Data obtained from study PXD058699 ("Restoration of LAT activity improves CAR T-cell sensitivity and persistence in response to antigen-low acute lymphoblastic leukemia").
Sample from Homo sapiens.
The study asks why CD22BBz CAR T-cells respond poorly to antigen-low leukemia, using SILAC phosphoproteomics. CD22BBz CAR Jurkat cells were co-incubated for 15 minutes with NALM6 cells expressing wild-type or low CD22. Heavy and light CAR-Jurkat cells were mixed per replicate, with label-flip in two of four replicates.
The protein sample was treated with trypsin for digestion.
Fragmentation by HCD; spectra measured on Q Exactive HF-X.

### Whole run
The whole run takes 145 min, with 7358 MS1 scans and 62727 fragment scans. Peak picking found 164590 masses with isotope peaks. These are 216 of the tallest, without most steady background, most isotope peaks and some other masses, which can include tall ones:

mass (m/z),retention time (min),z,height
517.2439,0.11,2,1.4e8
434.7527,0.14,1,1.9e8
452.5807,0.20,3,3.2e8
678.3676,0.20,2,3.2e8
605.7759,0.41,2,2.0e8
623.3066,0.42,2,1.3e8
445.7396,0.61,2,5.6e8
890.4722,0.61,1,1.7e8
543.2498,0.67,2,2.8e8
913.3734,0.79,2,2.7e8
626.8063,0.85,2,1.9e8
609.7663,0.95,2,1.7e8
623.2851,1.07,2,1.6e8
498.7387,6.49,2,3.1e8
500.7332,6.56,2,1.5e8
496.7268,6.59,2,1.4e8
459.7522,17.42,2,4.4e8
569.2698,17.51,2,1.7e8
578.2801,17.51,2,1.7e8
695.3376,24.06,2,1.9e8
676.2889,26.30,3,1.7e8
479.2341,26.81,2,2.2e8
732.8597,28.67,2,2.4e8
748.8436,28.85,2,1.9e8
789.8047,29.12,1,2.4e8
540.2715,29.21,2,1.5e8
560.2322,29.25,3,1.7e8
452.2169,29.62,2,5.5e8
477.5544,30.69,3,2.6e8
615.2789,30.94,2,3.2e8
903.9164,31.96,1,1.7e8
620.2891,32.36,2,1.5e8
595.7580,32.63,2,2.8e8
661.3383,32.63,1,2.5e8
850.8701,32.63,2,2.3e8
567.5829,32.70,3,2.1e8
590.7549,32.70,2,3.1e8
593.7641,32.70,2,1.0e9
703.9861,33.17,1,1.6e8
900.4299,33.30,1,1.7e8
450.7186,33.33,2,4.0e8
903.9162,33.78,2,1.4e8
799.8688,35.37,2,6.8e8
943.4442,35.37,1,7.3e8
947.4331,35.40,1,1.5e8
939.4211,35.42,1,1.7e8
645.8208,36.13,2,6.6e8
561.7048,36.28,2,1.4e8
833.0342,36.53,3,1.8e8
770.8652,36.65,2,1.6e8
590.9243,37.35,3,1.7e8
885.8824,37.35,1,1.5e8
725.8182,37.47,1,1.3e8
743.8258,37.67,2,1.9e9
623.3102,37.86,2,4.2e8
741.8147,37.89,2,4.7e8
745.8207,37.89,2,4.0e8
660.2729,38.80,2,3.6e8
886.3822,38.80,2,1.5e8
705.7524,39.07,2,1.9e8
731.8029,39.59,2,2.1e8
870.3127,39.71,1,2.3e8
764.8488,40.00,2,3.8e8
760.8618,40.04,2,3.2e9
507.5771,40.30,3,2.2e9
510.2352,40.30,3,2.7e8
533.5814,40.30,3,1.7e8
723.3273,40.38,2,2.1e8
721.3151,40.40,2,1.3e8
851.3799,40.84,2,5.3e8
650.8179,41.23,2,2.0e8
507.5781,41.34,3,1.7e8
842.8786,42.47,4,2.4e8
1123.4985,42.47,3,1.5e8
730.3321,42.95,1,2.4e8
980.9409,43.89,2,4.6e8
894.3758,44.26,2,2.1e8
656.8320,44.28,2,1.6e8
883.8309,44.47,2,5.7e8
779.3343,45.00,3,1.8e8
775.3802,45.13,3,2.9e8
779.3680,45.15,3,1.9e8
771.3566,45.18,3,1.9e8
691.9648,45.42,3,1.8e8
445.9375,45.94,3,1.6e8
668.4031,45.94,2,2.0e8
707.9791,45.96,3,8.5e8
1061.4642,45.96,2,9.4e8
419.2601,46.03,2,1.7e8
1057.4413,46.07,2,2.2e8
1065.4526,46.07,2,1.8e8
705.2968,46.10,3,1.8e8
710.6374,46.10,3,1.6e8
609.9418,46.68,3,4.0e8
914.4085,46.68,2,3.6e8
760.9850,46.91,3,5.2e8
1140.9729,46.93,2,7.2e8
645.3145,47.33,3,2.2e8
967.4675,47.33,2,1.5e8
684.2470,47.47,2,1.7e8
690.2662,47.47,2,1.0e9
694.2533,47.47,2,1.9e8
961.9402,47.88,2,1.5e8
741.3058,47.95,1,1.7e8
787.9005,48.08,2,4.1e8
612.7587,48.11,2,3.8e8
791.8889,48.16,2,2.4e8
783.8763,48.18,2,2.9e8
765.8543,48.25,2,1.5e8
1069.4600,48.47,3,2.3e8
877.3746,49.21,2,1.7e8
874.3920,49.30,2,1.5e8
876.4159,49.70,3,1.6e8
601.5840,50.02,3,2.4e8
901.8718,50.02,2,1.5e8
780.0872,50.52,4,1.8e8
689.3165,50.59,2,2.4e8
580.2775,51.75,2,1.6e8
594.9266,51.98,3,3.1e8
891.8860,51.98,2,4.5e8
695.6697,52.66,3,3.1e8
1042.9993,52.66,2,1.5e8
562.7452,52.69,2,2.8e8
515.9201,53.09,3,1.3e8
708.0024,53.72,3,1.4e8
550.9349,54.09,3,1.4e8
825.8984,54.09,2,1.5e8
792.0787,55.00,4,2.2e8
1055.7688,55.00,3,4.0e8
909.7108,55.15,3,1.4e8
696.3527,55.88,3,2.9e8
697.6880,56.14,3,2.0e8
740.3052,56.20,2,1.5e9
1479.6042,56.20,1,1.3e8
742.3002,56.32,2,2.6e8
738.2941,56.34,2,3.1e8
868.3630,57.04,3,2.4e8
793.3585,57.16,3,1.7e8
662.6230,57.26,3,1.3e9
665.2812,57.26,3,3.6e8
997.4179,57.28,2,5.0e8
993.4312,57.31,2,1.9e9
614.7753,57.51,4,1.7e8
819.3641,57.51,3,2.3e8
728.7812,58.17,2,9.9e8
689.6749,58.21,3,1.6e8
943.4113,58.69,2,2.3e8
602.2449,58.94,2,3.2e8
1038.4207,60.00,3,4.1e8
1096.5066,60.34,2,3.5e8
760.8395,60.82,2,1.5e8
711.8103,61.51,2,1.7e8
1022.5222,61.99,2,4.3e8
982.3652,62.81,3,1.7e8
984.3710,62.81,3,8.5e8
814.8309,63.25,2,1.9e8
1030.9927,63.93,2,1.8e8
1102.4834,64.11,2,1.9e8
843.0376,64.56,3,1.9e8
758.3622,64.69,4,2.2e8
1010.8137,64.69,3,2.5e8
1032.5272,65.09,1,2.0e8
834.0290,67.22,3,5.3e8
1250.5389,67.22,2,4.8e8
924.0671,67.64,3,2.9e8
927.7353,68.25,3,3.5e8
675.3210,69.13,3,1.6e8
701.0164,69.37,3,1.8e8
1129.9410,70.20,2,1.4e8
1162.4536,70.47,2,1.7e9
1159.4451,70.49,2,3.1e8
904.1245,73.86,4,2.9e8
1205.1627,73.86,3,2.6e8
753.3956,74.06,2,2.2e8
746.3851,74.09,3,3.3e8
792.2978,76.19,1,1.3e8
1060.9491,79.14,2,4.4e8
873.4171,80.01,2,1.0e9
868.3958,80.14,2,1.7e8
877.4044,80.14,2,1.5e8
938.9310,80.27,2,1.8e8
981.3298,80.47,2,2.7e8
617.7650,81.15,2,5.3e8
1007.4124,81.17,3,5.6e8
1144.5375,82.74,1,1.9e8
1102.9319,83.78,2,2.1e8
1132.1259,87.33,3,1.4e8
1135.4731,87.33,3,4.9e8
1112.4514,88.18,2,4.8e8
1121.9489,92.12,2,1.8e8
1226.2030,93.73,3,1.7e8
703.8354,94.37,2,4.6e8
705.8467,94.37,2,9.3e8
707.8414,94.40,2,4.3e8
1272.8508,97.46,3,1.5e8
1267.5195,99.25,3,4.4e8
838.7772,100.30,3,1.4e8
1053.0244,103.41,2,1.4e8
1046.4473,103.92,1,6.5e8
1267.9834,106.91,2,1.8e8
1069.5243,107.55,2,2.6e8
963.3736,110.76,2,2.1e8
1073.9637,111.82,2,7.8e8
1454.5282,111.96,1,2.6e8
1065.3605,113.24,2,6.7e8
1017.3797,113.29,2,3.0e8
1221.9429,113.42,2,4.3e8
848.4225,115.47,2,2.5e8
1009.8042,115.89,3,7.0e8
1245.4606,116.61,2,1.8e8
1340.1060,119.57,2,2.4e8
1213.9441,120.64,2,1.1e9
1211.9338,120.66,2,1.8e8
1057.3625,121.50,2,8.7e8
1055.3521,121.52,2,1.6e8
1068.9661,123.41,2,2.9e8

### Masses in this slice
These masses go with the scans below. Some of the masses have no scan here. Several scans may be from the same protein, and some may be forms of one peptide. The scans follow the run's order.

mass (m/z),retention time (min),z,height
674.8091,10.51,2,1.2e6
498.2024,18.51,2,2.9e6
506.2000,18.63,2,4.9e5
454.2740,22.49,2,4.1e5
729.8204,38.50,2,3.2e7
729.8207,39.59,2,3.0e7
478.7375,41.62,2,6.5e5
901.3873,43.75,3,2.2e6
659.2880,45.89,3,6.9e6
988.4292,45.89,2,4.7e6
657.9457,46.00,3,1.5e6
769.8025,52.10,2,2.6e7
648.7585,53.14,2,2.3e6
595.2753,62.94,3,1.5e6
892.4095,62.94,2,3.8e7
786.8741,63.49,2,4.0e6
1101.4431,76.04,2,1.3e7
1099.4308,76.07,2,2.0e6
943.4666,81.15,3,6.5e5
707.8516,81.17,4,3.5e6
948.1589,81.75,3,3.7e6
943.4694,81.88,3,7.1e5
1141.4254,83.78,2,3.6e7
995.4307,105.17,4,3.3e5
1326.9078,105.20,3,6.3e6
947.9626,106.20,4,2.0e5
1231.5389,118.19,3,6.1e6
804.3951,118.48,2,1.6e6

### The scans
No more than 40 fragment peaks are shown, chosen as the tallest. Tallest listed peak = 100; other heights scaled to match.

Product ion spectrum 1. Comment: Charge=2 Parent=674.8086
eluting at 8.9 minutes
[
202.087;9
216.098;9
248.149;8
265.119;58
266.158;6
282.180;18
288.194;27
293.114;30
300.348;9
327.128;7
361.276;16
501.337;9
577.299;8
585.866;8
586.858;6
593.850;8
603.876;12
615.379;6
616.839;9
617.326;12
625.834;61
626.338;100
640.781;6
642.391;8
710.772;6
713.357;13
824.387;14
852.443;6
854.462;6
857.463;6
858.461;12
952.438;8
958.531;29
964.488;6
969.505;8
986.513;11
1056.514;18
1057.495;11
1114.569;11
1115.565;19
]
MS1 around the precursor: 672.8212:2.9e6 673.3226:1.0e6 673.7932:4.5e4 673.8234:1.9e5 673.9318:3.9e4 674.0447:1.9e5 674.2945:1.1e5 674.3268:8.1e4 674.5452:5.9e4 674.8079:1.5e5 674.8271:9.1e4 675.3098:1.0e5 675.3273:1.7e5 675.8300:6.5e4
Peptide candidates:
  YESQQNGT[+79.9663]PLK[+4.0251] 0.80
  none of these 0.20
Fragment assignments: {"a2": 265.119, "b2": 293.114, "y3": 361.276, "y5-98": 501.337, "y6-98": 615.379, "y6": 713.357, "y7-17": 824.387, "y8-17": 952.438, "y9-98": 958.531, "y9": 1056.514}

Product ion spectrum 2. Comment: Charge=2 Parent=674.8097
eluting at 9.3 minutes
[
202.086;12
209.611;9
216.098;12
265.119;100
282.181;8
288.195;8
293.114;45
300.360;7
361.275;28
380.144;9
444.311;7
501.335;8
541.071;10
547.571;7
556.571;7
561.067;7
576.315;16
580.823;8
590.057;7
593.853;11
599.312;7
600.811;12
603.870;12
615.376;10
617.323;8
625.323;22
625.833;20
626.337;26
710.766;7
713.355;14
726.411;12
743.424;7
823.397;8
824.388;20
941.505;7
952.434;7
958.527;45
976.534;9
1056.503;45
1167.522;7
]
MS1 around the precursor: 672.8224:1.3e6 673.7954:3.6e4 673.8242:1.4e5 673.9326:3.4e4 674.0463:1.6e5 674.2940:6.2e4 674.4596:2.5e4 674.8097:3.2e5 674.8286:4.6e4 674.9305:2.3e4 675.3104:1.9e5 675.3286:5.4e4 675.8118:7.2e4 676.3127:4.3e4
Peptide candidates:
  YESQQNGT[+79.9663]PLK[+4.0251] 0.99
Fragment assignments: {"int SQ": 216.098, "a2": 265.119, "b2": 293.114, "y3": 361.275, "b3": 380.144, "y4-98": 444.311, "y5-98": 501.335, "y5": 599.312, "y6-98": 615.376, "y6": 713.355, "y7-18": 823.397, "y7-17": 824.388, "y9-98": 958.527, "y9": 1056.503}

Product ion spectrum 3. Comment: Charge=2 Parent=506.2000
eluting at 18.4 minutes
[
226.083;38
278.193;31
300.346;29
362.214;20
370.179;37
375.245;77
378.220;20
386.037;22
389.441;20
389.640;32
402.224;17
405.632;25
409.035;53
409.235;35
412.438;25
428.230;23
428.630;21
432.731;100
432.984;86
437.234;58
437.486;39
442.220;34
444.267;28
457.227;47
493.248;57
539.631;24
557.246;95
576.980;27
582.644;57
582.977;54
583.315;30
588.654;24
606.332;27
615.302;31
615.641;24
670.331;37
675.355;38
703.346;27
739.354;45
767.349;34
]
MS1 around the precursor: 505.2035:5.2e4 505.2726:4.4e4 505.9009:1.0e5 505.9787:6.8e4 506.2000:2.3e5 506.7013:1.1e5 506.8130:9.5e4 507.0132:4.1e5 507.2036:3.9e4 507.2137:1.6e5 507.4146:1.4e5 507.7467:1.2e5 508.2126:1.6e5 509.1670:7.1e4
Peptide candidates:
  SSS[+79.9663]LDM[+15.9949]NR[+6.0201] 0.60
  S[+79.9663]SSLDM[+15.9949]NR[+6.0201] 0.05
  none of these 0.35
These differ only in where the modification sits.
Fragment assignments (first sequence): {"y6-98^2": 370.179, "y3-64": 378.220, "y3": 442.220, "y4-64": 493.248, "y4": 557.246, "y5-64": 606.332, "y5": 670.331, "y6-98": 739.354}

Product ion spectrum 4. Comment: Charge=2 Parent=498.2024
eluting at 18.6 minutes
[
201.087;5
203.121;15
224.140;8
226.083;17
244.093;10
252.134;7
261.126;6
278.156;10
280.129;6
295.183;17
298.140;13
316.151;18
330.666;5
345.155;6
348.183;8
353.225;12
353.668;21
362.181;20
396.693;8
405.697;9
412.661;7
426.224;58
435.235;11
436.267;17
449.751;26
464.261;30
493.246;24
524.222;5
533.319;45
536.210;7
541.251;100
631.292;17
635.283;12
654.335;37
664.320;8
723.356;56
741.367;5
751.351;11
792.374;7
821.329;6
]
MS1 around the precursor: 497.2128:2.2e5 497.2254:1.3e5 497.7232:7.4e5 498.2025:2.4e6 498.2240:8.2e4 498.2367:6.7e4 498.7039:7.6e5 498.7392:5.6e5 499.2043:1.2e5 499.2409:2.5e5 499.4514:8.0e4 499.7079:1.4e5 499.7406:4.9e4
Peptide candidates:
  SSS[+79.9663]LDMNR[+6.0201] 0.80
  SS[+79.9663]SLDMNR[+6.0201] 0.10
These differ only in where the modification sits.
Fragment assignments (first sequence): {"b3-98": 244.093, "y2-17": 278.156, "y2": 295.183, "y6-98^2": 362.181, "y7-98^2": 405.697, "y3": 426.224, "y4-17": 524.222, "y4": 541.251, "y5": 654.335, "y6-98": 723.356, "y6": 821.329}

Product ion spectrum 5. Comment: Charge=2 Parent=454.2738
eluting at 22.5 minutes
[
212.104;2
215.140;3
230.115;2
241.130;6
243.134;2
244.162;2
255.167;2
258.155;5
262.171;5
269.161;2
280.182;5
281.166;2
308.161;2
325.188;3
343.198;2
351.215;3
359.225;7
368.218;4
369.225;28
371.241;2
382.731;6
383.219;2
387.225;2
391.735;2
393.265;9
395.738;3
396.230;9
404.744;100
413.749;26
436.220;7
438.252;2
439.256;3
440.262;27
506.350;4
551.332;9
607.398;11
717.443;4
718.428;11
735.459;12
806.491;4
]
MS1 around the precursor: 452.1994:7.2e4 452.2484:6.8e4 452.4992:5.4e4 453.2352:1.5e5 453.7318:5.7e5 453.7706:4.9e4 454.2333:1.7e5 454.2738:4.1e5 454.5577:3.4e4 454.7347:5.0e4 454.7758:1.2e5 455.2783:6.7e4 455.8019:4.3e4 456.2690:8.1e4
Peptide candidates:
  TAQTILEK[+4.0251] 0.99
Fragment assignments: {"y2-18": 262.171, "y2": 280.182, "int QTI-18": 325.188, "int QTI": 343.198, "y6-18^2": 359.225, "y3": 393.265, "y4": 506.350, "y5": 607.398, "y6-18": 717.443, "y6-17": 718.428, "y6": 735.459, "y7": 806.491}

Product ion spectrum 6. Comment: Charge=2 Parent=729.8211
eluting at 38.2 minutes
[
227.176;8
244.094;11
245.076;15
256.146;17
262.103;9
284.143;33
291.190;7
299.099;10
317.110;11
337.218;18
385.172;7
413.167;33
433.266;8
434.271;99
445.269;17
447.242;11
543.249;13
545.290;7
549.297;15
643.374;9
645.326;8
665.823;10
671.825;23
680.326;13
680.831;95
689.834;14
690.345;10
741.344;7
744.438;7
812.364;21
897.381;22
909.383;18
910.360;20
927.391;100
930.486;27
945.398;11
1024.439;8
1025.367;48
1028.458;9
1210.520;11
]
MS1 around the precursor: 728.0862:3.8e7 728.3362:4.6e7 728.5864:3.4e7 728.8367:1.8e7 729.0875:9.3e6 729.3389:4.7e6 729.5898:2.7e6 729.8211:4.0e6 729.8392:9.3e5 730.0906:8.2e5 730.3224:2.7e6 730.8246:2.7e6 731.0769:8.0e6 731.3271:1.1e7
Peptide candidates:
  R[+6.0201]QSS[+79.9663]SYDDPWK[+4.0251] 0.45
  R[+6.0201]QS[+79.9663]SSYDDPWK[+4.0251] 0.30
  R[+6.0201]QSSS[+79.9663]YDDPWK[+4.0251] 0.25
These differ only in where the modification sits.
Fragment assignments (first sequence): {"b2": 291.190, "y2": 337.218, "y3": 434.271, "b4-98": 447.242, "y4": 549.297, "precursor-98^2": 680.831, "b7-98": 812.364, "b8-98": 927.391, "b9-98": 1024.439, "b8": 1025.367, "b10-98": 1210.520}

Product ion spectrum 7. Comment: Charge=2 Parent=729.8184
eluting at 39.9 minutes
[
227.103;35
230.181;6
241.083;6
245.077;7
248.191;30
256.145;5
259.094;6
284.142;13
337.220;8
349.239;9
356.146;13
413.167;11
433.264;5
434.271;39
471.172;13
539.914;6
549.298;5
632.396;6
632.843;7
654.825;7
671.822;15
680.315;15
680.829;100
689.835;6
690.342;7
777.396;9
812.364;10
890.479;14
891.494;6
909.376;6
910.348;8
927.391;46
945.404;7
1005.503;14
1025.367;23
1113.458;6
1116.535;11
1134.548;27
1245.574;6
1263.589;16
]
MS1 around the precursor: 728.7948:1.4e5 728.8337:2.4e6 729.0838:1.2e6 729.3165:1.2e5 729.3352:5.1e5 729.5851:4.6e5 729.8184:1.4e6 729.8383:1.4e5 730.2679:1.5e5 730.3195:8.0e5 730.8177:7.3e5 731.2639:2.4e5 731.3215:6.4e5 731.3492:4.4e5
Peptide candidates:
  R[+6.0201]QSS[+79.9663]SYDDPWK[+4.0251] 0.25
  R[+6.0201]QSSS[+79.9663]YDDPWK[+4.0251] 0.20
  R[+6.0201]QS[+79.9663]SSYDDPWK[+4.0251] 0.15
  none of these 0.40
These differ only in where the modification sits.
Fragment assignments (first sequence): {"int PW-28": 256.145, "int PW": 284.142, "y2": 337.220, "y3": 434.271, "y4": 549.298, "precursor-98^2": 680.829, "b7-98": 812.364, "b7": 910.348, "b8-98": 927.391, "b8": 1025.367}

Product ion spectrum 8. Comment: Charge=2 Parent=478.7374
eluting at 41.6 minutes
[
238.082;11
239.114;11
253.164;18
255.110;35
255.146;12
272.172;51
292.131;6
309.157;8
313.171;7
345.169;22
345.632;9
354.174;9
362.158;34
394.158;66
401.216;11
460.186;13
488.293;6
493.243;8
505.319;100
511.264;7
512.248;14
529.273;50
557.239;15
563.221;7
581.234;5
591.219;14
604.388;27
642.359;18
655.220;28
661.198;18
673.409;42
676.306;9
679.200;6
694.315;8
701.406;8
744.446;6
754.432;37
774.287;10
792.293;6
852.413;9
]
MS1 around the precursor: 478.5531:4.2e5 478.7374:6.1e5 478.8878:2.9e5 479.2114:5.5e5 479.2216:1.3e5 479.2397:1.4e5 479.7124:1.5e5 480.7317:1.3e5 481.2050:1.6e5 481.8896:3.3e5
Peptide candidates:
  NAS[+79.9663]VPNLR[+6.0201] 0.99
Fragment assignments: {"y4^2": 253.164, "b3-98": 255.110, "b4-98": 354.174, "y4-17": 488.293, "y4": 505.319, "y5": 604.388, "y6-98": 673.409, "y7-98": 744.446}

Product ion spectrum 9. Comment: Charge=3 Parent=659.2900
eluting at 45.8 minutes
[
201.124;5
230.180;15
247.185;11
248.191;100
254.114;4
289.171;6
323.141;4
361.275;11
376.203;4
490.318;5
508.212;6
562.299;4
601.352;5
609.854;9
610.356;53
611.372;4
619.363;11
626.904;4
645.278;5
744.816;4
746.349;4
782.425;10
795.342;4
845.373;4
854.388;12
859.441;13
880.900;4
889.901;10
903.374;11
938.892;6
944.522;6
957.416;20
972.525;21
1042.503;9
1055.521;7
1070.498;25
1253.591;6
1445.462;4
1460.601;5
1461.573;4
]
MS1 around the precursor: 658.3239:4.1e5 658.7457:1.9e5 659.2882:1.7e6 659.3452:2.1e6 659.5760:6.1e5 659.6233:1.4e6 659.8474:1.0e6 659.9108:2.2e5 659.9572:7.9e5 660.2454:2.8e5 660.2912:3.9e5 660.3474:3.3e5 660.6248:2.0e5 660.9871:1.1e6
Peptide candidates:
  VASETHS[+79.9663]EGSEYEELPK[+4.0251] 0.85
  VASETHSEGS[+79.9663]EYEELPK[+4.0251] 0.10
These differ only in where the modification sits.
Fragment assignments (first sequence): {"y2-18": 230.180, "y2": 248.191, "y3": 361.275, "y4": 490.318, "y5-18": 601.352, "y5": 619.363, "y12^2": 744.816, "y13-98^2": 746.349, "y6": 782.425, "y13^2": 795.342, "y15-98^2": 854.388, "y16-98^2": 889.901, "y15^2": 903.374, "y16^2": 938.892, "y9": 1055.521, "y11-98": 1253.591}

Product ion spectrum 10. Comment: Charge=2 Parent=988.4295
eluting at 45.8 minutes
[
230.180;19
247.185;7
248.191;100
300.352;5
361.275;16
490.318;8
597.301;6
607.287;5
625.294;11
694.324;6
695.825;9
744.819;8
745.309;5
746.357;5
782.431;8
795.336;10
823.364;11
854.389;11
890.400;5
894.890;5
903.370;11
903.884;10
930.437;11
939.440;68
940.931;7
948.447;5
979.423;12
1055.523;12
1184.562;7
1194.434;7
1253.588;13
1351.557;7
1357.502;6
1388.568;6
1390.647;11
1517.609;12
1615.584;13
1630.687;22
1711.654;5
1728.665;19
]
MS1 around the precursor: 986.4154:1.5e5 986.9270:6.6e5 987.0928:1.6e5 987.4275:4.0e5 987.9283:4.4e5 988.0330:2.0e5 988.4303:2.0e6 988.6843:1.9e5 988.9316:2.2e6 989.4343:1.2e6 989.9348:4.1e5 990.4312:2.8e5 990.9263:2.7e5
Same neutral mass as scan 9, in a different charge state and at about the same time. Shared peaks include scan 9's y2, y3, y4, y6, y9, y12^2, y13^2 and y15^2.
Peptide candidates:
  VASETHS[+79.9663]EGSEYEELPK[+4.0251] 0.99
Fragment assignments: {"y2-18": 230.180, "y2": 248.191, "y3": 361.275, "y4": 490.318, "a6": 597.301, "b6-18": 607.287, "b6": 625.294, "b7-98": 694.324, "y12-98^2": 695.825, "y12^2": 744.819, "y13-98^2": 746.357, "y6": 782.431, "y13^2": 795.336, "b8-98": 823.364, "y15-98^2": 854.389, "y15^2": 903.370, "precursor-98^2": 939.440, "precursor-18^2": 979.423, "y9": 1055.523, "y10": 1184.562, "b11": 1194.434, "y11-98": 1253.588, "y11": 1351.557, "b12": 1357.502, "b13-98": 1388.568, "y12-98": 1390.647, "b14-98": 1517.609, "b14": 1615.584, "b15-98": 1630.687, "b15": 1728.665}

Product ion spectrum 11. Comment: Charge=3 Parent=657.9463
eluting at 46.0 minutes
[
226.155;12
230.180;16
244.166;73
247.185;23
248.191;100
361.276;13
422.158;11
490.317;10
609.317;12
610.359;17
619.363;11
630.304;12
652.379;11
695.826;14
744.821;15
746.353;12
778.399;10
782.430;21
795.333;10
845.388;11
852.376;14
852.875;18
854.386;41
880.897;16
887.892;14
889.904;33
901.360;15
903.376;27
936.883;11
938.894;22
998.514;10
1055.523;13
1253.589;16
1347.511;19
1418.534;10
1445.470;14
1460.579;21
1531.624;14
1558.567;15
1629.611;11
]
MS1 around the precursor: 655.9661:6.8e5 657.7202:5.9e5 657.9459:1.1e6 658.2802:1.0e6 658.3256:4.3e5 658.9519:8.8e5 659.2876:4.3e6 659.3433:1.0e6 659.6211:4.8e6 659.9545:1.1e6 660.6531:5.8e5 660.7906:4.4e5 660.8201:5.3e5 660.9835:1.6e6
Against scan 10, this peptide measures about 4.03 Da lighter. Moved by the same mass, divided by the ion's charge: that scan's y2 to 244.166, y6 to 778.399, y15^2 to 901.360.
Peptide candidates:
  VASETHSEGS[+79.9663]EYEELPK 0.50
  VASETHS[+79.9663]EGSEYEELPK 0.20
  VASET[+79.9663]HSEGSEYEELPK 0.10
  VAS[+79.9663]ETHSEGSEYEELPK 0.05
These differ only in where the modification sits.
Fragment assignments (first sequence): {"y2-18": 226.155, "y2": 244.166, "int EYE": 422.158, "y6": 778.399, "y15-98^2": 852.376, "y15-98^2 M+1": 852.875, "y16-98^2": 887.892, "y15^2": 901.360, "y16^2": 936.883}

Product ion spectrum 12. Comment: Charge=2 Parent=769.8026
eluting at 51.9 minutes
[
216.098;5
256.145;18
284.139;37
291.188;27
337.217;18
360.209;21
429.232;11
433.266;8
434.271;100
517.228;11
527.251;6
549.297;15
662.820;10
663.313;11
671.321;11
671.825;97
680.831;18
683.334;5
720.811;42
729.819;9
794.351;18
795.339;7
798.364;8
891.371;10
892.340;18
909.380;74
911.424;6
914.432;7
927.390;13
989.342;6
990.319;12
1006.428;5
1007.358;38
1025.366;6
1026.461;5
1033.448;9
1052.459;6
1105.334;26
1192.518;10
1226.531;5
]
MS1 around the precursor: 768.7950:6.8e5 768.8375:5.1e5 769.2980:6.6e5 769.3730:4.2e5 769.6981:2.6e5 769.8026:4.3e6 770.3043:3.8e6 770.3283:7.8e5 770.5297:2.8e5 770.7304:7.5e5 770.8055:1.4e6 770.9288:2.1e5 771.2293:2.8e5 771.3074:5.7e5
Peptide candidates:
  R[+6.0201]QS[+79.9663]S[+79.9663]SYDDPWK[+4.0251] 0.65
  R[+6.0201]QS[+79.9663]SS[+79.9663]YDDPWK[+4.0251] 0.20
  R[+6.0201]QS[+79.9663]SSY[+79.9663]DDPWK[+4.0251] 0.05
These differ only in where the modification sits.
Fragment assignments (first sequence): {"int PW-28": 256.145, "int PW": 284.139, "b2": 291.188, "y2": 337.217, "b3-98": 360.209, "y3": 434.271, "y4": 549.297, "precursor-98^2": 720.811, "b8-98": 1007.358, "b8": 1105.334}

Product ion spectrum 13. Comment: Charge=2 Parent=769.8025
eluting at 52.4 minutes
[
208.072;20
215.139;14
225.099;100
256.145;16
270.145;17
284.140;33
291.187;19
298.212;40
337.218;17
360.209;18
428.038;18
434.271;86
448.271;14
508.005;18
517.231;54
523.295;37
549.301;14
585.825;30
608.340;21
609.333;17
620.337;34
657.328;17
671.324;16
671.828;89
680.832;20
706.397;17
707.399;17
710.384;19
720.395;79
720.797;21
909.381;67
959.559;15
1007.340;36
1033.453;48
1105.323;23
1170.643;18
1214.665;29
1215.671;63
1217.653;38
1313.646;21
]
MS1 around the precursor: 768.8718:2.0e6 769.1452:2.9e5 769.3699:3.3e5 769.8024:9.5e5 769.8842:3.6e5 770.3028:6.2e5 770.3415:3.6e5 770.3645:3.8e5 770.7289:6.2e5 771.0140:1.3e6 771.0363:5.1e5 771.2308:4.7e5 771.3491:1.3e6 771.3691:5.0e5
Peptide candidates:
  R[+6.0201]QS[+79.9663]S[+79.9663]SYDDPWK[+4.0251] 0.30
  R[+6.0201]QS[+79.9663]SS[+79.9663]YDDPWK[+4.0251] 0.30
  R[+6.0201]QS[+79.9663]SSY[+79.9663]DDPWK[+4.0251] 0.20
  R[+6.0201]QSS[+79.9663]S[+79.9663]YDDPWK[+4.0251] 0.05
  none of these 0.15
These differ only in where the modification sits.
Fragment assignments (first sequence): {"b2": 291.187, "y2": 337.218, "b3-98": 360.209, "y3": 434.271, "y4": 549.301, "b8": 1105.323}

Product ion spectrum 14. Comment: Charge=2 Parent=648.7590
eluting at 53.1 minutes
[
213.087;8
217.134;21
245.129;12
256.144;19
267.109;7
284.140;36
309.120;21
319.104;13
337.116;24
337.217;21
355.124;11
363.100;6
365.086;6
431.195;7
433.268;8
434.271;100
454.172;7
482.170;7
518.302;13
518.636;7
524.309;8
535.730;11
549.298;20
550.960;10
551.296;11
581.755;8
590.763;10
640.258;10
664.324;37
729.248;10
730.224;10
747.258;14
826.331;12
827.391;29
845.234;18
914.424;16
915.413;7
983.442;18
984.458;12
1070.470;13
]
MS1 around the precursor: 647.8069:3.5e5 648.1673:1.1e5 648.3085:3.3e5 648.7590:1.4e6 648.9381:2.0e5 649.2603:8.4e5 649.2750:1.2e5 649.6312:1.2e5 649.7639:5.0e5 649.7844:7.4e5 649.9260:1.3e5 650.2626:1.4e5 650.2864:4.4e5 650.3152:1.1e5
Peptide candidates:
  QSS[+79.9663]SYDDPWK[+4.0251] 0.70
  QS[+79.9663]SSYDDPWK[+4.0251] 0.25
These differ only in where the modification sits.
Fragment assignments (first sequence): {"int DP": 213.087, "int PW-28": 256.144, "int PW": 284.140, "y2": 337.217, "b3-18": 365.086, "y3": 434.271, "y4": 549.298, "y5": 664.324, "y6": 827.391, "b7-18": 845.234, "y7": 914.424, "y8-98": 983.442, "y9-98": 1070.470}

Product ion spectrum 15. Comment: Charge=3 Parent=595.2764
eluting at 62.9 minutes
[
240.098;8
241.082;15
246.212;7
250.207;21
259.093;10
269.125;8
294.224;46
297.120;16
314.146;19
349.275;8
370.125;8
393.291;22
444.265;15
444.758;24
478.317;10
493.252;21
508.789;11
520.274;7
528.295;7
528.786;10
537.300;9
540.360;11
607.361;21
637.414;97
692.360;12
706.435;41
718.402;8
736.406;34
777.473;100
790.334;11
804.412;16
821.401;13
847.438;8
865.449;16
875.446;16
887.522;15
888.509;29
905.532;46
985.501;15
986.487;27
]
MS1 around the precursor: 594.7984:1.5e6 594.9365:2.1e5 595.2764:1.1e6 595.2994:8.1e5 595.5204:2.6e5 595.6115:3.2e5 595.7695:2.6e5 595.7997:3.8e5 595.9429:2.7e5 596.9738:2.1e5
Peptide candidates:
  LK[+4.0251]FS[+79.9663]DDEEEEEVVK[+4.0251] 0.99
Fragment assignments: {"b2": 246.212, "y2": 250.207, "y3": 349.275, "y4": 478.317, "y5": 607.361, "b6-98": 692.360, "y6": 736.406, "b6": 790.334, "b7-98": 821.401, "y7-18": 847.438, "y7": 865.449}

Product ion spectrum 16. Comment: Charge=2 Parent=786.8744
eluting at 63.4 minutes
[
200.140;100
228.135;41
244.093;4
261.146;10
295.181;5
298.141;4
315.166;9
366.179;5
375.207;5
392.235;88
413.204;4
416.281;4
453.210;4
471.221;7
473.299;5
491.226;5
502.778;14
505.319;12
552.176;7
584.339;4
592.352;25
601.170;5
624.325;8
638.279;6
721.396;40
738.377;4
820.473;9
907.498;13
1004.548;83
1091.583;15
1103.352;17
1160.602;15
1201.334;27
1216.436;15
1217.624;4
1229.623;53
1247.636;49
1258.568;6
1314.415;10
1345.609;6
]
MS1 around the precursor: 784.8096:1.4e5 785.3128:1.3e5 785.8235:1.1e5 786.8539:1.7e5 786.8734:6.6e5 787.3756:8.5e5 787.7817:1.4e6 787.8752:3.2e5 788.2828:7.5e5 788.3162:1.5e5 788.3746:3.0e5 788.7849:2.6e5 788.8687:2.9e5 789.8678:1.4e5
Peptide candidates:
  NISS[+79.9663]SPSVESLPGGR[+6.0201] 0.98
Fragment assignments: {"a2": 200.140, "b2": 228.135, "y3": 295.181, "b3-17": 298.141, "b3": 315.166, "y4-17": 375.207, "y4": 392.235, "int PSVE": 413.204, "b5-98": 471.221, "y10^2": 502.778, "y5": 505.319, "b5-17": 552.176, "y6": 592.352, "y13-98^2": 624.325, "y7": 721.396, "y8": 820.473, "y9": 907.498, "y10": 1004.548, "y11": 1091.583, "y12-98": 1160.602, "y13-98": 1247.636, "y12": 1258.568, "y13": 1345.609}

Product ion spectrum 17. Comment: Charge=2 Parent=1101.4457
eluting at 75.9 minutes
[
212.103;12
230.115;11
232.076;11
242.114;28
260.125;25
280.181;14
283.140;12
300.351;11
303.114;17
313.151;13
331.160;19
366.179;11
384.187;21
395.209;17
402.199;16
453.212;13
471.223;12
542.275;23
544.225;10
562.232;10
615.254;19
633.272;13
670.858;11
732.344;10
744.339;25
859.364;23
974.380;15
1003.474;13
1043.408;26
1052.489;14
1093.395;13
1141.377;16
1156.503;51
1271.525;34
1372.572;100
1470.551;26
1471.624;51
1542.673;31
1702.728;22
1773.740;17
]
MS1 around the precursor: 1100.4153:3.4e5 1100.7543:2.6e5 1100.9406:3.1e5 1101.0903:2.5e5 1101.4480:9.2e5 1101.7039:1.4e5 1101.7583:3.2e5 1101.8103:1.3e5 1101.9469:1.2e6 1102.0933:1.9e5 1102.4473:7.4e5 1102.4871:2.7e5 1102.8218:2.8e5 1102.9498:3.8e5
Peptide candidates:
  TSAAAC[+57.0215]AVTDLS[+79.9663]DDSDFDEK[+4.0251] 0.99
Fragment assignments: {"int SAA-18": 212.103, "int SAA": 230.115, "int AC[+57.0215]": 232.076, "b3-18": 242.114, "b3": 260.125, "y2": 280.181, "int AAC[+57.0215]": 303.114, "b4-18": 313.151, "b4": 331.160, "b5-18": 384.187, "y3": 395.209, "b5": 402.199, "y4": 542.275, "b6-18": 544.225, "b6": 562.232, "b7-18": 615.254, "b7": 633.272, "b8": 732.344, "y6": 744.339, "y7": 859.364, "y8": 974.380, "y9-98": 1043.408, "y9": 1141.377, "y10-98": 1156.503, "y11-98": 1271.525, "y12-98": 1372.572, "y12": 1470.551, "y13-98": 1471.624, "y14-98": 1542.673, "y15-98": 1702.728, "y16-98": 1773.740}

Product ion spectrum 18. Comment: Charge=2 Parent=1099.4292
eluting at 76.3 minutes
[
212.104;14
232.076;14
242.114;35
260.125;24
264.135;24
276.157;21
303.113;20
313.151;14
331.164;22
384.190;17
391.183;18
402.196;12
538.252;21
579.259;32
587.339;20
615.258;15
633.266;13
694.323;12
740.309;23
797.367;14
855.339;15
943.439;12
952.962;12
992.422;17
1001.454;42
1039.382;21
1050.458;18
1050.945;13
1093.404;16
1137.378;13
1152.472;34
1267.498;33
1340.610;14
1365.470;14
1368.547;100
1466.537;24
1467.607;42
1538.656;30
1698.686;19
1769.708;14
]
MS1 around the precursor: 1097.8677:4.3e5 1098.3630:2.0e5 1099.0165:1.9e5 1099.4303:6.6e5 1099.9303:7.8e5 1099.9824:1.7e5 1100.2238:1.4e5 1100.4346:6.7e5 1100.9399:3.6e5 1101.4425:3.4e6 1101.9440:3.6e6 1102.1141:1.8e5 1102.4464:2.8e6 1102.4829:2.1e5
Relative to scan 17, this peptide measures about 4.03 Da lighter. Shared peaks include that scan's b3, b4, b5 and b7. Shifted by that mass: scan 17's y3 to 391.183, y4 to 538.252, y6 to 740.309, y7 to 855.339, y12 to 1466.537.
Peptide candidates:
  TSAAAC[+57.0215]AVTDLS[+79.9663]DDSDFDEK 0.98
Fragment assignments: {"int AC[+57.0215]": 232.076, "b3-18": 242.114, "b3": 260.125, "y2": 276.157, "int AAC[+57.0215]": 303.113, "b4-18": 313.151, "b4": 331.164, "b5-18": 384.190, "y3": 391.183, "b5": 402.196, "y4": 538.252, "b7-18": 615.258, "b7": 633.266, "y6": 740.309, "y7": 855.339, "y9-98": 1039.382, "precursor-98^2": 1050.458, "y9": 1137.378, "y10-98": 1152.472, "y11-98": 1267.498, "y11": 1365.470, "y12-98": 1368.547, "y12": 1466.537, "y13-98": 1467.607, "y14-98": 1538.656, "y15-98": 1698.686, "y16-98": 1769.708}

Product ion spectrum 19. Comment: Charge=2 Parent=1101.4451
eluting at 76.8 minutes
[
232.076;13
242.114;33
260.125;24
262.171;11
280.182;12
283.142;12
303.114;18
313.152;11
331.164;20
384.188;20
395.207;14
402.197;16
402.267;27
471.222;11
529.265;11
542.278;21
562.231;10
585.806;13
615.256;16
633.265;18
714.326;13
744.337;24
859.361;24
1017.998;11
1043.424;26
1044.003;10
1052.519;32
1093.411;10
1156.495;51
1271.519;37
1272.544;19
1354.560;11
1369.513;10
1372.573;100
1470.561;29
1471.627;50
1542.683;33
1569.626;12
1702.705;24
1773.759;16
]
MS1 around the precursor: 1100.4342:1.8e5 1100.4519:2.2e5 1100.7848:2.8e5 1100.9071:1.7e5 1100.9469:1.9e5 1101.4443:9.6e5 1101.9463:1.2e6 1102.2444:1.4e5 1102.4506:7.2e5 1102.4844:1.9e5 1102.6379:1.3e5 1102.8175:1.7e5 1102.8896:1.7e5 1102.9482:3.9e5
Same precursor as scan 17. Shared peaks include scan 17's b6, b7, y2, y3, y4, y6, y7 and y12.
Peptide candidates:
  TSAAAC[+57.0215]AVTDLS[+79.9663]DDSDFDEK[+4.0251] 0.99
Fragment assignments: {"int AC[+57.0215]": 232.076, "b3-18": 242.114, "b3": 260.125, "y2-18": 262.171, "y2": 280.182, "int AAC[+57.0215]": 303.114, "b4-18": 313.152, "b4": 331.164, "b5-18": 384.188, "y3": 395.207, "b5": 402.197, "y4": 542.278, "b6": 562.231, "b7-18": 615.256, "b7": 633.265, "b8-18": 714.326, "y6": 744.337, "y7": 859.361, "y9-98": 1043.424, "y10-98": 1156.495, "y11-98": 1271.519, "y11": 1369.513, "y12-98": 1372.573, "y12": 1470.561, "y13-98": 1471.627, "y14-98": 1542.683, "y13": 1569.626, "y15-98": 1702.705, "y16-98": 1773.759}

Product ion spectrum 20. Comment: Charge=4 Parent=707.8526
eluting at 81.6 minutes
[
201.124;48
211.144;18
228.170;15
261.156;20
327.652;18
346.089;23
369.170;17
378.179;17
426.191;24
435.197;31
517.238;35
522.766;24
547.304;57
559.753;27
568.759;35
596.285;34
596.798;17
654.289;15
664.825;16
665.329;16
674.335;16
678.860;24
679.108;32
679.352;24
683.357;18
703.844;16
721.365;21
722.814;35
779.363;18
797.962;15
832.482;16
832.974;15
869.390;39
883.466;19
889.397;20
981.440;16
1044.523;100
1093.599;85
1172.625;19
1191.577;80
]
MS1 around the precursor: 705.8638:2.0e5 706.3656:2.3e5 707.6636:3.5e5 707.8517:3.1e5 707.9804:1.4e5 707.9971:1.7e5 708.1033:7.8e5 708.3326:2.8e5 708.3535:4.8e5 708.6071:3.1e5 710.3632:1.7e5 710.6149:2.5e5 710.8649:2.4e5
Peptide candidates:
  RTGSDHTNPTS[+79.9663]PLLVKPSDLLEENK 0.85
  RTGSDHTNPT[+79.9663]SPLLVKPSDLLEENK 0.05
These differ only in where the modification sits.
Fragment assignments (first sequence): {"int PL": 211.144, "int VK": 228.170, "y2": 261.156, "b6^2": 327.652, "b7-18^2": 369.170, "b7^2": 378.179, "b8-18^2": 426.191, "b8^2": 435.197, "b5": 517.238, "y9^2": 522.766, "b11-98^2": 568.759, "b6": 654.289, "precursor-98^4": 683.357, "b13^2": 722.814, "b14^2": 779.363, "y14^2": 797.962, "y15-98^2": 832.482, "b8": 869.390, "y9": 1044.523, "y10": 1172.625}

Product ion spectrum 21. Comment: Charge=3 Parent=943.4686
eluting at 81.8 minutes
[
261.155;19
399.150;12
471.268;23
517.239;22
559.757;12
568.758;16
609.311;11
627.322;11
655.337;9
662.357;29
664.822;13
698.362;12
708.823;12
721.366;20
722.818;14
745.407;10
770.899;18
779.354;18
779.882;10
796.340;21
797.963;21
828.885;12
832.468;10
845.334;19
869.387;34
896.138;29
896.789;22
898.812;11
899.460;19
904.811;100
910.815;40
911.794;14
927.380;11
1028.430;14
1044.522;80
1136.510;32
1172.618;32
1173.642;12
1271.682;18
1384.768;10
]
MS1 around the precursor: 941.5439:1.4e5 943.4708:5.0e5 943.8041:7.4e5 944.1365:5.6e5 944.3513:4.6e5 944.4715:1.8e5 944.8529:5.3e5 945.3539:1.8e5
Same neutral mass as scan 20, at another charge and at about the same time. Recurring here: that scan's b5, b8, b13^2, b14^2, y2, y9, y10 and y14^2.
Peptide candidates:
  RTGSDHTNPTS[+79.9663]PLLVKPSDLLEENK 0.90
Fragment assignments: {"y2": 261.155, "b5": 517.239, "b11-98^2": 568.758, "b13^2": 722.818, "y6": 745.407, "b14^2": 779.354, "y14^2": 797.963, "b15^2": 828.885, "y15-98^2": 832.468, "b8": 869.387, "precursor-98^3": 910.815, "y9": 1044.522, "b11-98": 1136.510, "y10": 1172.618, "y11": 1271.682, "y12": 1384.768}

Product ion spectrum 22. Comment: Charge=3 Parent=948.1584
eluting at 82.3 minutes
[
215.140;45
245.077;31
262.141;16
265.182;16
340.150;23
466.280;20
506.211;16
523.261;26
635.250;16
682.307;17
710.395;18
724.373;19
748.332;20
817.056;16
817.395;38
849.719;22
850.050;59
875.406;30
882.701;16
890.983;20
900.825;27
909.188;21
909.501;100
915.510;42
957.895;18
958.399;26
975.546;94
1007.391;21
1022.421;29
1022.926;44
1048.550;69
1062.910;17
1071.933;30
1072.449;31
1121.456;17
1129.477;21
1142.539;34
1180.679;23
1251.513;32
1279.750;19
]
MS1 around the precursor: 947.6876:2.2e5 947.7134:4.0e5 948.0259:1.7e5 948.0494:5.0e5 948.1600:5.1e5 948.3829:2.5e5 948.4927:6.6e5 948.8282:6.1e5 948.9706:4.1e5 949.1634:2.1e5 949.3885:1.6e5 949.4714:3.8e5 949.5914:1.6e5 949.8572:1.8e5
Peptide candidates:
  R[+6.0201]TGSDHTNPTS[+79.9663]PLLVK[+4.0251]PSDLLEENK[+4.0251] 0.70
  R[+6.0201]TGSDHTNPT[+79.9663]SPLLVK[+4.0251]PSDLLEENK[+4.0251] 0.10
  none of these 0.20
These differ only in where the modification sits.
Fragment assignments (first sequence): {"y4^2": 262.141, "y2": 265.182, "b5": 523.261, "b8": 875.406, "precursor-98^3": 915.510, "y17-18^2": 975.546, "y9": 1048.550, "b11-98": 1142.539, "y10": 1180.679, "y11": 1279.750}

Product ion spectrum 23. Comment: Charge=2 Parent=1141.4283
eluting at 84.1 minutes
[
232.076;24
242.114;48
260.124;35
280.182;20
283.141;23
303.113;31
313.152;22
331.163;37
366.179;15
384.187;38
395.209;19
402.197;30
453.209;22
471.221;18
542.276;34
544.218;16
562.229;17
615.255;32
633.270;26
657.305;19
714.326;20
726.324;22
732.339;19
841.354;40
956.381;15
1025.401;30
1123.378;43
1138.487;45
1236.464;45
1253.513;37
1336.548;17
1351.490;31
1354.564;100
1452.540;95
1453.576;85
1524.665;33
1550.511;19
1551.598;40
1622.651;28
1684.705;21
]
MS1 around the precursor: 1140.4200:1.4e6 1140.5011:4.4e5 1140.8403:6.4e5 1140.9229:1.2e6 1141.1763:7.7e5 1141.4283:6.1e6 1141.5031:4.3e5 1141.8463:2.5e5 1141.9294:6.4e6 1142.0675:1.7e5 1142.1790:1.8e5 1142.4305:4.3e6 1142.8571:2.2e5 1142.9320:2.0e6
Relative to scan 17, this peptide measures about 79.97 Da heavier. Shared peaks include that scan's b4, b5, b6, b7, b8, y2, y3 and y4. Moved by the same mass: scan 17's y12 to 1550.511.
Peptide candidates:
  TSAAAC[+57.0215]AVTDLS[+79.9663]DDS[+79.9663]DFDEK[+4.0251] 0.99
Fragment assignments: {"int AC[+57.0215]": 232.076, "b3-18": 242.114, "b3": 260.124, "y2": 280.182, "int AAC[+57.0215]": 303.113, "b4-18": 313.152, "b4": 331.163, "b5-18": 384.187, "y3": 395.209, "b5": 402.197, "y4": 542.276, "b6-18": 544.218, "b6": 562.229, "b7-18": 615.255, "b7": 633.270, "y5": 657.305, "b8-18": 714.326, "y6-98": 726.324, "b8": 732.339, "y7-98": 841.354, "y8-98": 956.381, "y9-98": 1123.378, "y10-98": 1236.464, "y11-98": 1351.490, "y12-98": 1452.540, "y12": 1550.511, "y13-98": 1551.598, "y14-98": 1622.651}

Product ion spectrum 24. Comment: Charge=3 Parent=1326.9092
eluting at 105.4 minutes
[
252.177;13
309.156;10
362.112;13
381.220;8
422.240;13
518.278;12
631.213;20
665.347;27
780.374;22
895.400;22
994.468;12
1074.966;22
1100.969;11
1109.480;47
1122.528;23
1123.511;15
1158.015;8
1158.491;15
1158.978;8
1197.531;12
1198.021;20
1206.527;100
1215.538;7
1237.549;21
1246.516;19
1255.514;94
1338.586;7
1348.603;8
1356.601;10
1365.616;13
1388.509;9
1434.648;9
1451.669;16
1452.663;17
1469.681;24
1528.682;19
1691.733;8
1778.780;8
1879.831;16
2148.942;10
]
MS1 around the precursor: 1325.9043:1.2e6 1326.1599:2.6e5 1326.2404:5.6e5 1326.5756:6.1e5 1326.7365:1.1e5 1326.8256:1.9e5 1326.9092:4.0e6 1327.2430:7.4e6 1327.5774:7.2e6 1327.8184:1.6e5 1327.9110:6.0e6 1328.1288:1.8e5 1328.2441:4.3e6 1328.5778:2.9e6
Peptide candidates:
  AGPTLTDENGDDLGLPPS[+79.9663]PGDTSYYQDQVDDFHEAR[+6.0201] 0.99
Fragment assignments: {"y2": 252.177, "b4-18": 309.156, "int PPS[+79.9663]": 362.112, "y3": 381.220, "b5-18": 422.240, "y4": 518.278, "int PPS[+79.9663]PGD": 631.213, "y5": 665.347, "y6": 780.374, "y7": 895.400, "y8": 994.468, "y18^2": 1074.966, "y19-98^2": 1109.480, "y9": 1122.528, "y20-98^2": 1158.015, "y21-98^2": 1206.527, "y10": 1237.549, "y21-18^2": 1246.516, "y21^2": 1255.514, "b14-18": 1338.586, "y11-17": 1348.603, "b14": 1356.601, "y11": 1365.616, "b15-18": 1451.669, "b15-17": 1452.663, "b15": 1469.681, "y12": 1528.682, "y13": 1691.733, "y14": 1778.780, "y15": 1879.831, "y18": 2148.942}

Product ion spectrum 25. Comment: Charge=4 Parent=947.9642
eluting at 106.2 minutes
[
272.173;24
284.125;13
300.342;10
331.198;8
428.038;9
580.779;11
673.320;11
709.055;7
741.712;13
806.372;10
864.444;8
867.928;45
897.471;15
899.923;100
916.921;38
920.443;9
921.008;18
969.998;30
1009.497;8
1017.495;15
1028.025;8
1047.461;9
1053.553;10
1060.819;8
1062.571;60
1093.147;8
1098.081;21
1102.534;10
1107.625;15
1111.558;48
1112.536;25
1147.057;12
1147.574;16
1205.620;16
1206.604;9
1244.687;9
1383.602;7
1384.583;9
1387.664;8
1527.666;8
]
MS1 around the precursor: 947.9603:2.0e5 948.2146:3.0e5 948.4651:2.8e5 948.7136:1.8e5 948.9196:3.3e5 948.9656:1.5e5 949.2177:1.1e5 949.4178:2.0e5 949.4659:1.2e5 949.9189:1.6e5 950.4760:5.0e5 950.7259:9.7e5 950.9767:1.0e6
Peptide candidates:
  SSSSQTLTQFDSNIAPADPDTAIVHPVPIRMT[+79.9663]PSK 0.85
  none of these 0.15
Fragment assignments: {"int PAD": 284.125, "y3": 331.198, "b7-18": 673.320, "b9": 920.443, "y17-98^2": 921.008, "y17^2": 969.998, "y8": 1009.497, "y20-98^2": 1062.571, "y21-98^2": 1098.081, "y10-98": 1107.625, "y20^2": 1111.558, "y31^3": 1147.574, "y10": 1205.620, "y11-98": 1244.687, "b13": 1383.602}

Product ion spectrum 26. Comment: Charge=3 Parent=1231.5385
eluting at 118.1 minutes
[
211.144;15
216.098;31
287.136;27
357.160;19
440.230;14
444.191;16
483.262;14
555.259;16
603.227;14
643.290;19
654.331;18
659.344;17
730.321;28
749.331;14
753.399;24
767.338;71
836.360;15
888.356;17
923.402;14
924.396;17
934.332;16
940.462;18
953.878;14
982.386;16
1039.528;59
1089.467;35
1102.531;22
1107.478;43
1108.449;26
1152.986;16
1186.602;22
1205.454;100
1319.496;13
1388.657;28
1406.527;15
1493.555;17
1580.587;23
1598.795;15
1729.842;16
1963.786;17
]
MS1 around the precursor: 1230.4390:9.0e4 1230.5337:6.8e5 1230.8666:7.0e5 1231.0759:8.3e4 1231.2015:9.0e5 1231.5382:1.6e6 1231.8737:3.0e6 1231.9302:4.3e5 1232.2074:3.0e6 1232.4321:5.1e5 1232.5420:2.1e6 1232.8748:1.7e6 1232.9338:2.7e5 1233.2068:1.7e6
Peptide candidates:
  SQAPVC[+57.0215]SPLVFSDPLMGPASASSSNPSSS[+79.9663]PDDDSSK[+4.0251] 0.98
Fragment assignments: {"int PL": 211.144, "b2": 216.098, "b3": 287.136, "int PVC[+57.0215]": 357.160, "y4": 440.230, "int PVC[+57.0215]S": 444.191, "b5": 483.262, "y5": 555.259, "y11^2": 603.227, "b6": 643.290, "int PVC[+57.0215]SPL": 654.331, "int PLVFSD": 659.344, "b7": 730.321, "y7-18": 749.331, "y7": 767.338, "y8-98": 836.360, "y9-98": 923.402, "y8": 934.332, "b9": 940.462, "y19^2": 953.878, "y20^2": 982.386, "b10": 1039.528, "y11-98": 1107.478, "y23^2": 1152.986, "b11": 1186.602, "y11": 1205.454, "y12": 1319.496, "b13": 1388.657, "y13": 1406.527, "y14": 1493.555, "y15": 1580.587, "b15": 1598.795, "b16": 1729.842, "y20": 1963.786}

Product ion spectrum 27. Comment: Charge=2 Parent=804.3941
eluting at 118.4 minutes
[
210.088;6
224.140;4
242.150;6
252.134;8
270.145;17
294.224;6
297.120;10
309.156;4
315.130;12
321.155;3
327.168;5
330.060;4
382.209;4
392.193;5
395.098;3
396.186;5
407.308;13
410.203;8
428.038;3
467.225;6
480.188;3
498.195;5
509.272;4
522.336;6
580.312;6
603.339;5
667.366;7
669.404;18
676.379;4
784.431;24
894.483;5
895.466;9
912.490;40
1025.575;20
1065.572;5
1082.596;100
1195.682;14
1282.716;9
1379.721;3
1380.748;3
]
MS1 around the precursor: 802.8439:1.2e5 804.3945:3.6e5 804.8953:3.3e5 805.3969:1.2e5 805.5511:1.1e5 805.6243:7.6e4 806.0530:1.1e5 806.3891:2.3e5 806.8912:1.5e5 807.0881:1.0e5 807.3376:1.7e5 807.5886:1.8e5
Peptide candidates:
  AS[+79.9663]SSLGLQDFDLLR[+6.0201] 0.55
  ASS[+79.9663]SLGLQDFDLLR[+6.0201] 0.40
These differ only in where the modification sits.
Fragment assignments (first sequence): {"int LQ": 242.150, "y2": 294.224, "b4-98": 315.130, "b4-18": 395.098, "y3": 407.308, "y4": 522.336, "y5": 669.404, "y6": 784.431, "y7-18": 894.483, "y7-17": 895.466, "y7": 912.490, "y8": 1025.575, "y9-17": 1065.572, "y9": 1082.596, "y10": 1195.682, "y11": 1282.716}

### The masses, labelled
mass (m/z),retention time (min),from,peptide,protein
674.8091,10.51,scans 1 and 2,YESQQNGT[+79.9663]PLK[+4.0251],PRRC2B
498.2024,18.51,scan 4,SSS[+79.9663]LDMNR[+6.0201] (site uncertain),REPS1
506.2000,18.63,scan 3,SSS[+79.9663]LDM[+15.9949]NR[+6.0201] (uncertain),"REPS1, if the peptide is right"
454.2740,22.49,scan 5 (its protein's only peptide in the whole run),TAQTILEK[+4.0251],RNASEH2A (rests on one peptide)
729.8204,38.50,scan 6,R[+6.0201]QSS[+79.9663]SYDDPWK[+4.0251] (site uncertain),REPS1
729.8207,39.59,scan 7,R[+6.0201]QSS[+79.9663]SYDDPWK[+4.0251] (only a guess),"REPS1, if the peptide is right"
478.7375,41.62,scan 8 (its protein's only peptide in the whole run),NAS[+79.9663]VPNLR[+6.0201],MTFR1L (rests on one peptide)
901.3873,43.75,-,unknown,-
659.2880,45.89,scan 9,VASETHS[+79.9663]EGSEYEELPK[+4.0251] (site uncertain),PRRC2B
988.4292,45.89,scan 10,VASETHS[+79.9663]EGSEYEELPK[+4.0251],PRRC2B
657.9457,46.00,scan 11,VASETHSEGS[+79.9663]EYEELPK (site uncertain),PRRC2B
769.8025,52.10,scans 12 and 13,R[+6.0201]QS[+79.9663]S[+79.9663]SYDDPWK[+4.0251] (site uncertain),REPS1
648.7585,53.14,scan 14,QSS[+79.9663]SYDDPWK[+4.0251] (site uncertain),REPS1
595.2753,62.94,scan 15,LK[+4.0251]FS[+79.9663]DDEEEEEVVK[+4.0251],PRRC2B
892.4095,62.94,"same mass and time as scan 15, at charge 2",LK[+4.0251]FS[+79.9663]DDEEEEEVVK[+4.0251],PRRC2B
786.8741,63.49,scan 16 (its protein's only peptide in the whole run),NISS[+79.9663]SPSVESLPGGR[+6.0201],TBC1D5 (rests on one peptide)
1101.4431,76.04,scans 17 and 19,TSAAAC[+57.0215]AVTDLS[+79.9663]DDSDFDEK[+4.0251],UTP3
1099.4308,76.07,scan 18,TSAAAC[+57.0215]AVTDLS[+79.9663]DDSDFDEK,UTP3
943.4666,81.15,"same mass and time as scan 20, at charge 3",RTGSDHTNPTS[+79.9663]PLLVKPSDLLEENK (site uncertain),REPS1
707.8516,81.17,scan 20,RTGSDHTNPTS[+79.9663]PLLVKPSDLLEENK (site uncertain),REPS1
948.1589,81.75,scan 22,R[+6.0201]TGSDHTNPTS[+79.9663]PLLVK[+4.0251]PSDLLEENK[+4.0251] (uncertain),"REPS1, if the peptide is right"
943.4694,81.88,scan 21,RTGSDHTNPTS[+79.9663]PLLVKPSDLLEENK,REPS1
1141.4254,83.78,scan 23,TSAAAC[+57.0215]AVTDLS[+79.9663]DDS[+79.9663]DFDEK[+4.0251],UTP3
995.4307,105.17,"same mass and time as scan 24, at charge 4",AGPTLTDENGDDLGLPPS[+79.9663]PGDTSYYQDQVDDFHEAR[+6.0201],UTP3
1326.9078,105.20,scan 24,AGPTLTDENGDDLGLPPS[+79.9663]PGDTSYYQDQVDDFHEAR[+6.0201],UTP3
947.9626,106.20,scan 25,SSSSQTLTQFDSNIAPADPDTAIVHPVPIRMT[+79.9663]PSK,REPS1
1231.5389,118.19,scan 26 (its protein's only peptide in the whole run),SQAPVC[+57.0215]SPLVFSDPLMGPASASSSNPSSS[+79.9663]PDDDSSK[+4.0251],TBC1D5 (rests on one peptide)
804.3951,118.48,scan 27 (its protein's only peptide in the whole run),AS[+79.9663]SSLGLQDFDLLR[+6.0201] (site uncertain),PRKCI (rests on one peptide)

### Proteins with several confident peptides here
- Scans 2, 9, 10, 11 and 15: 3 peptides of Protein PRRC2B (PRRC2B, Q5JSZ5). These scans cover residues 385-398, 1130-1146 and 1456-1466 of its 2229 residues. Scan 1 may belong here too.
- Scans 4, 6, 12, 13, 14, 20, 21 and 25: 5 peptides of RalBP1-associated Eps domain-containing protein 1 (REPS1, Q96D71). These scans cover residues 270-280, 428-462, 472-496 and 560-567 of its 796 residues. Scans 3, 7 and 22 may belong here too.
- Scans 16 and 26: 2 peptides of TBC1 domain family member 5 (TBC1D5, Q92609). These scans cover residues 535-549 and 748-783 of its 795 residues.
- Scans 17, 18, 19, 23 and 24: 2 peptides of Something about silencing protein 10 (UTP3, Q9NQZ2). These scans cover residues 20-55 and 354-373 of its 479 residues.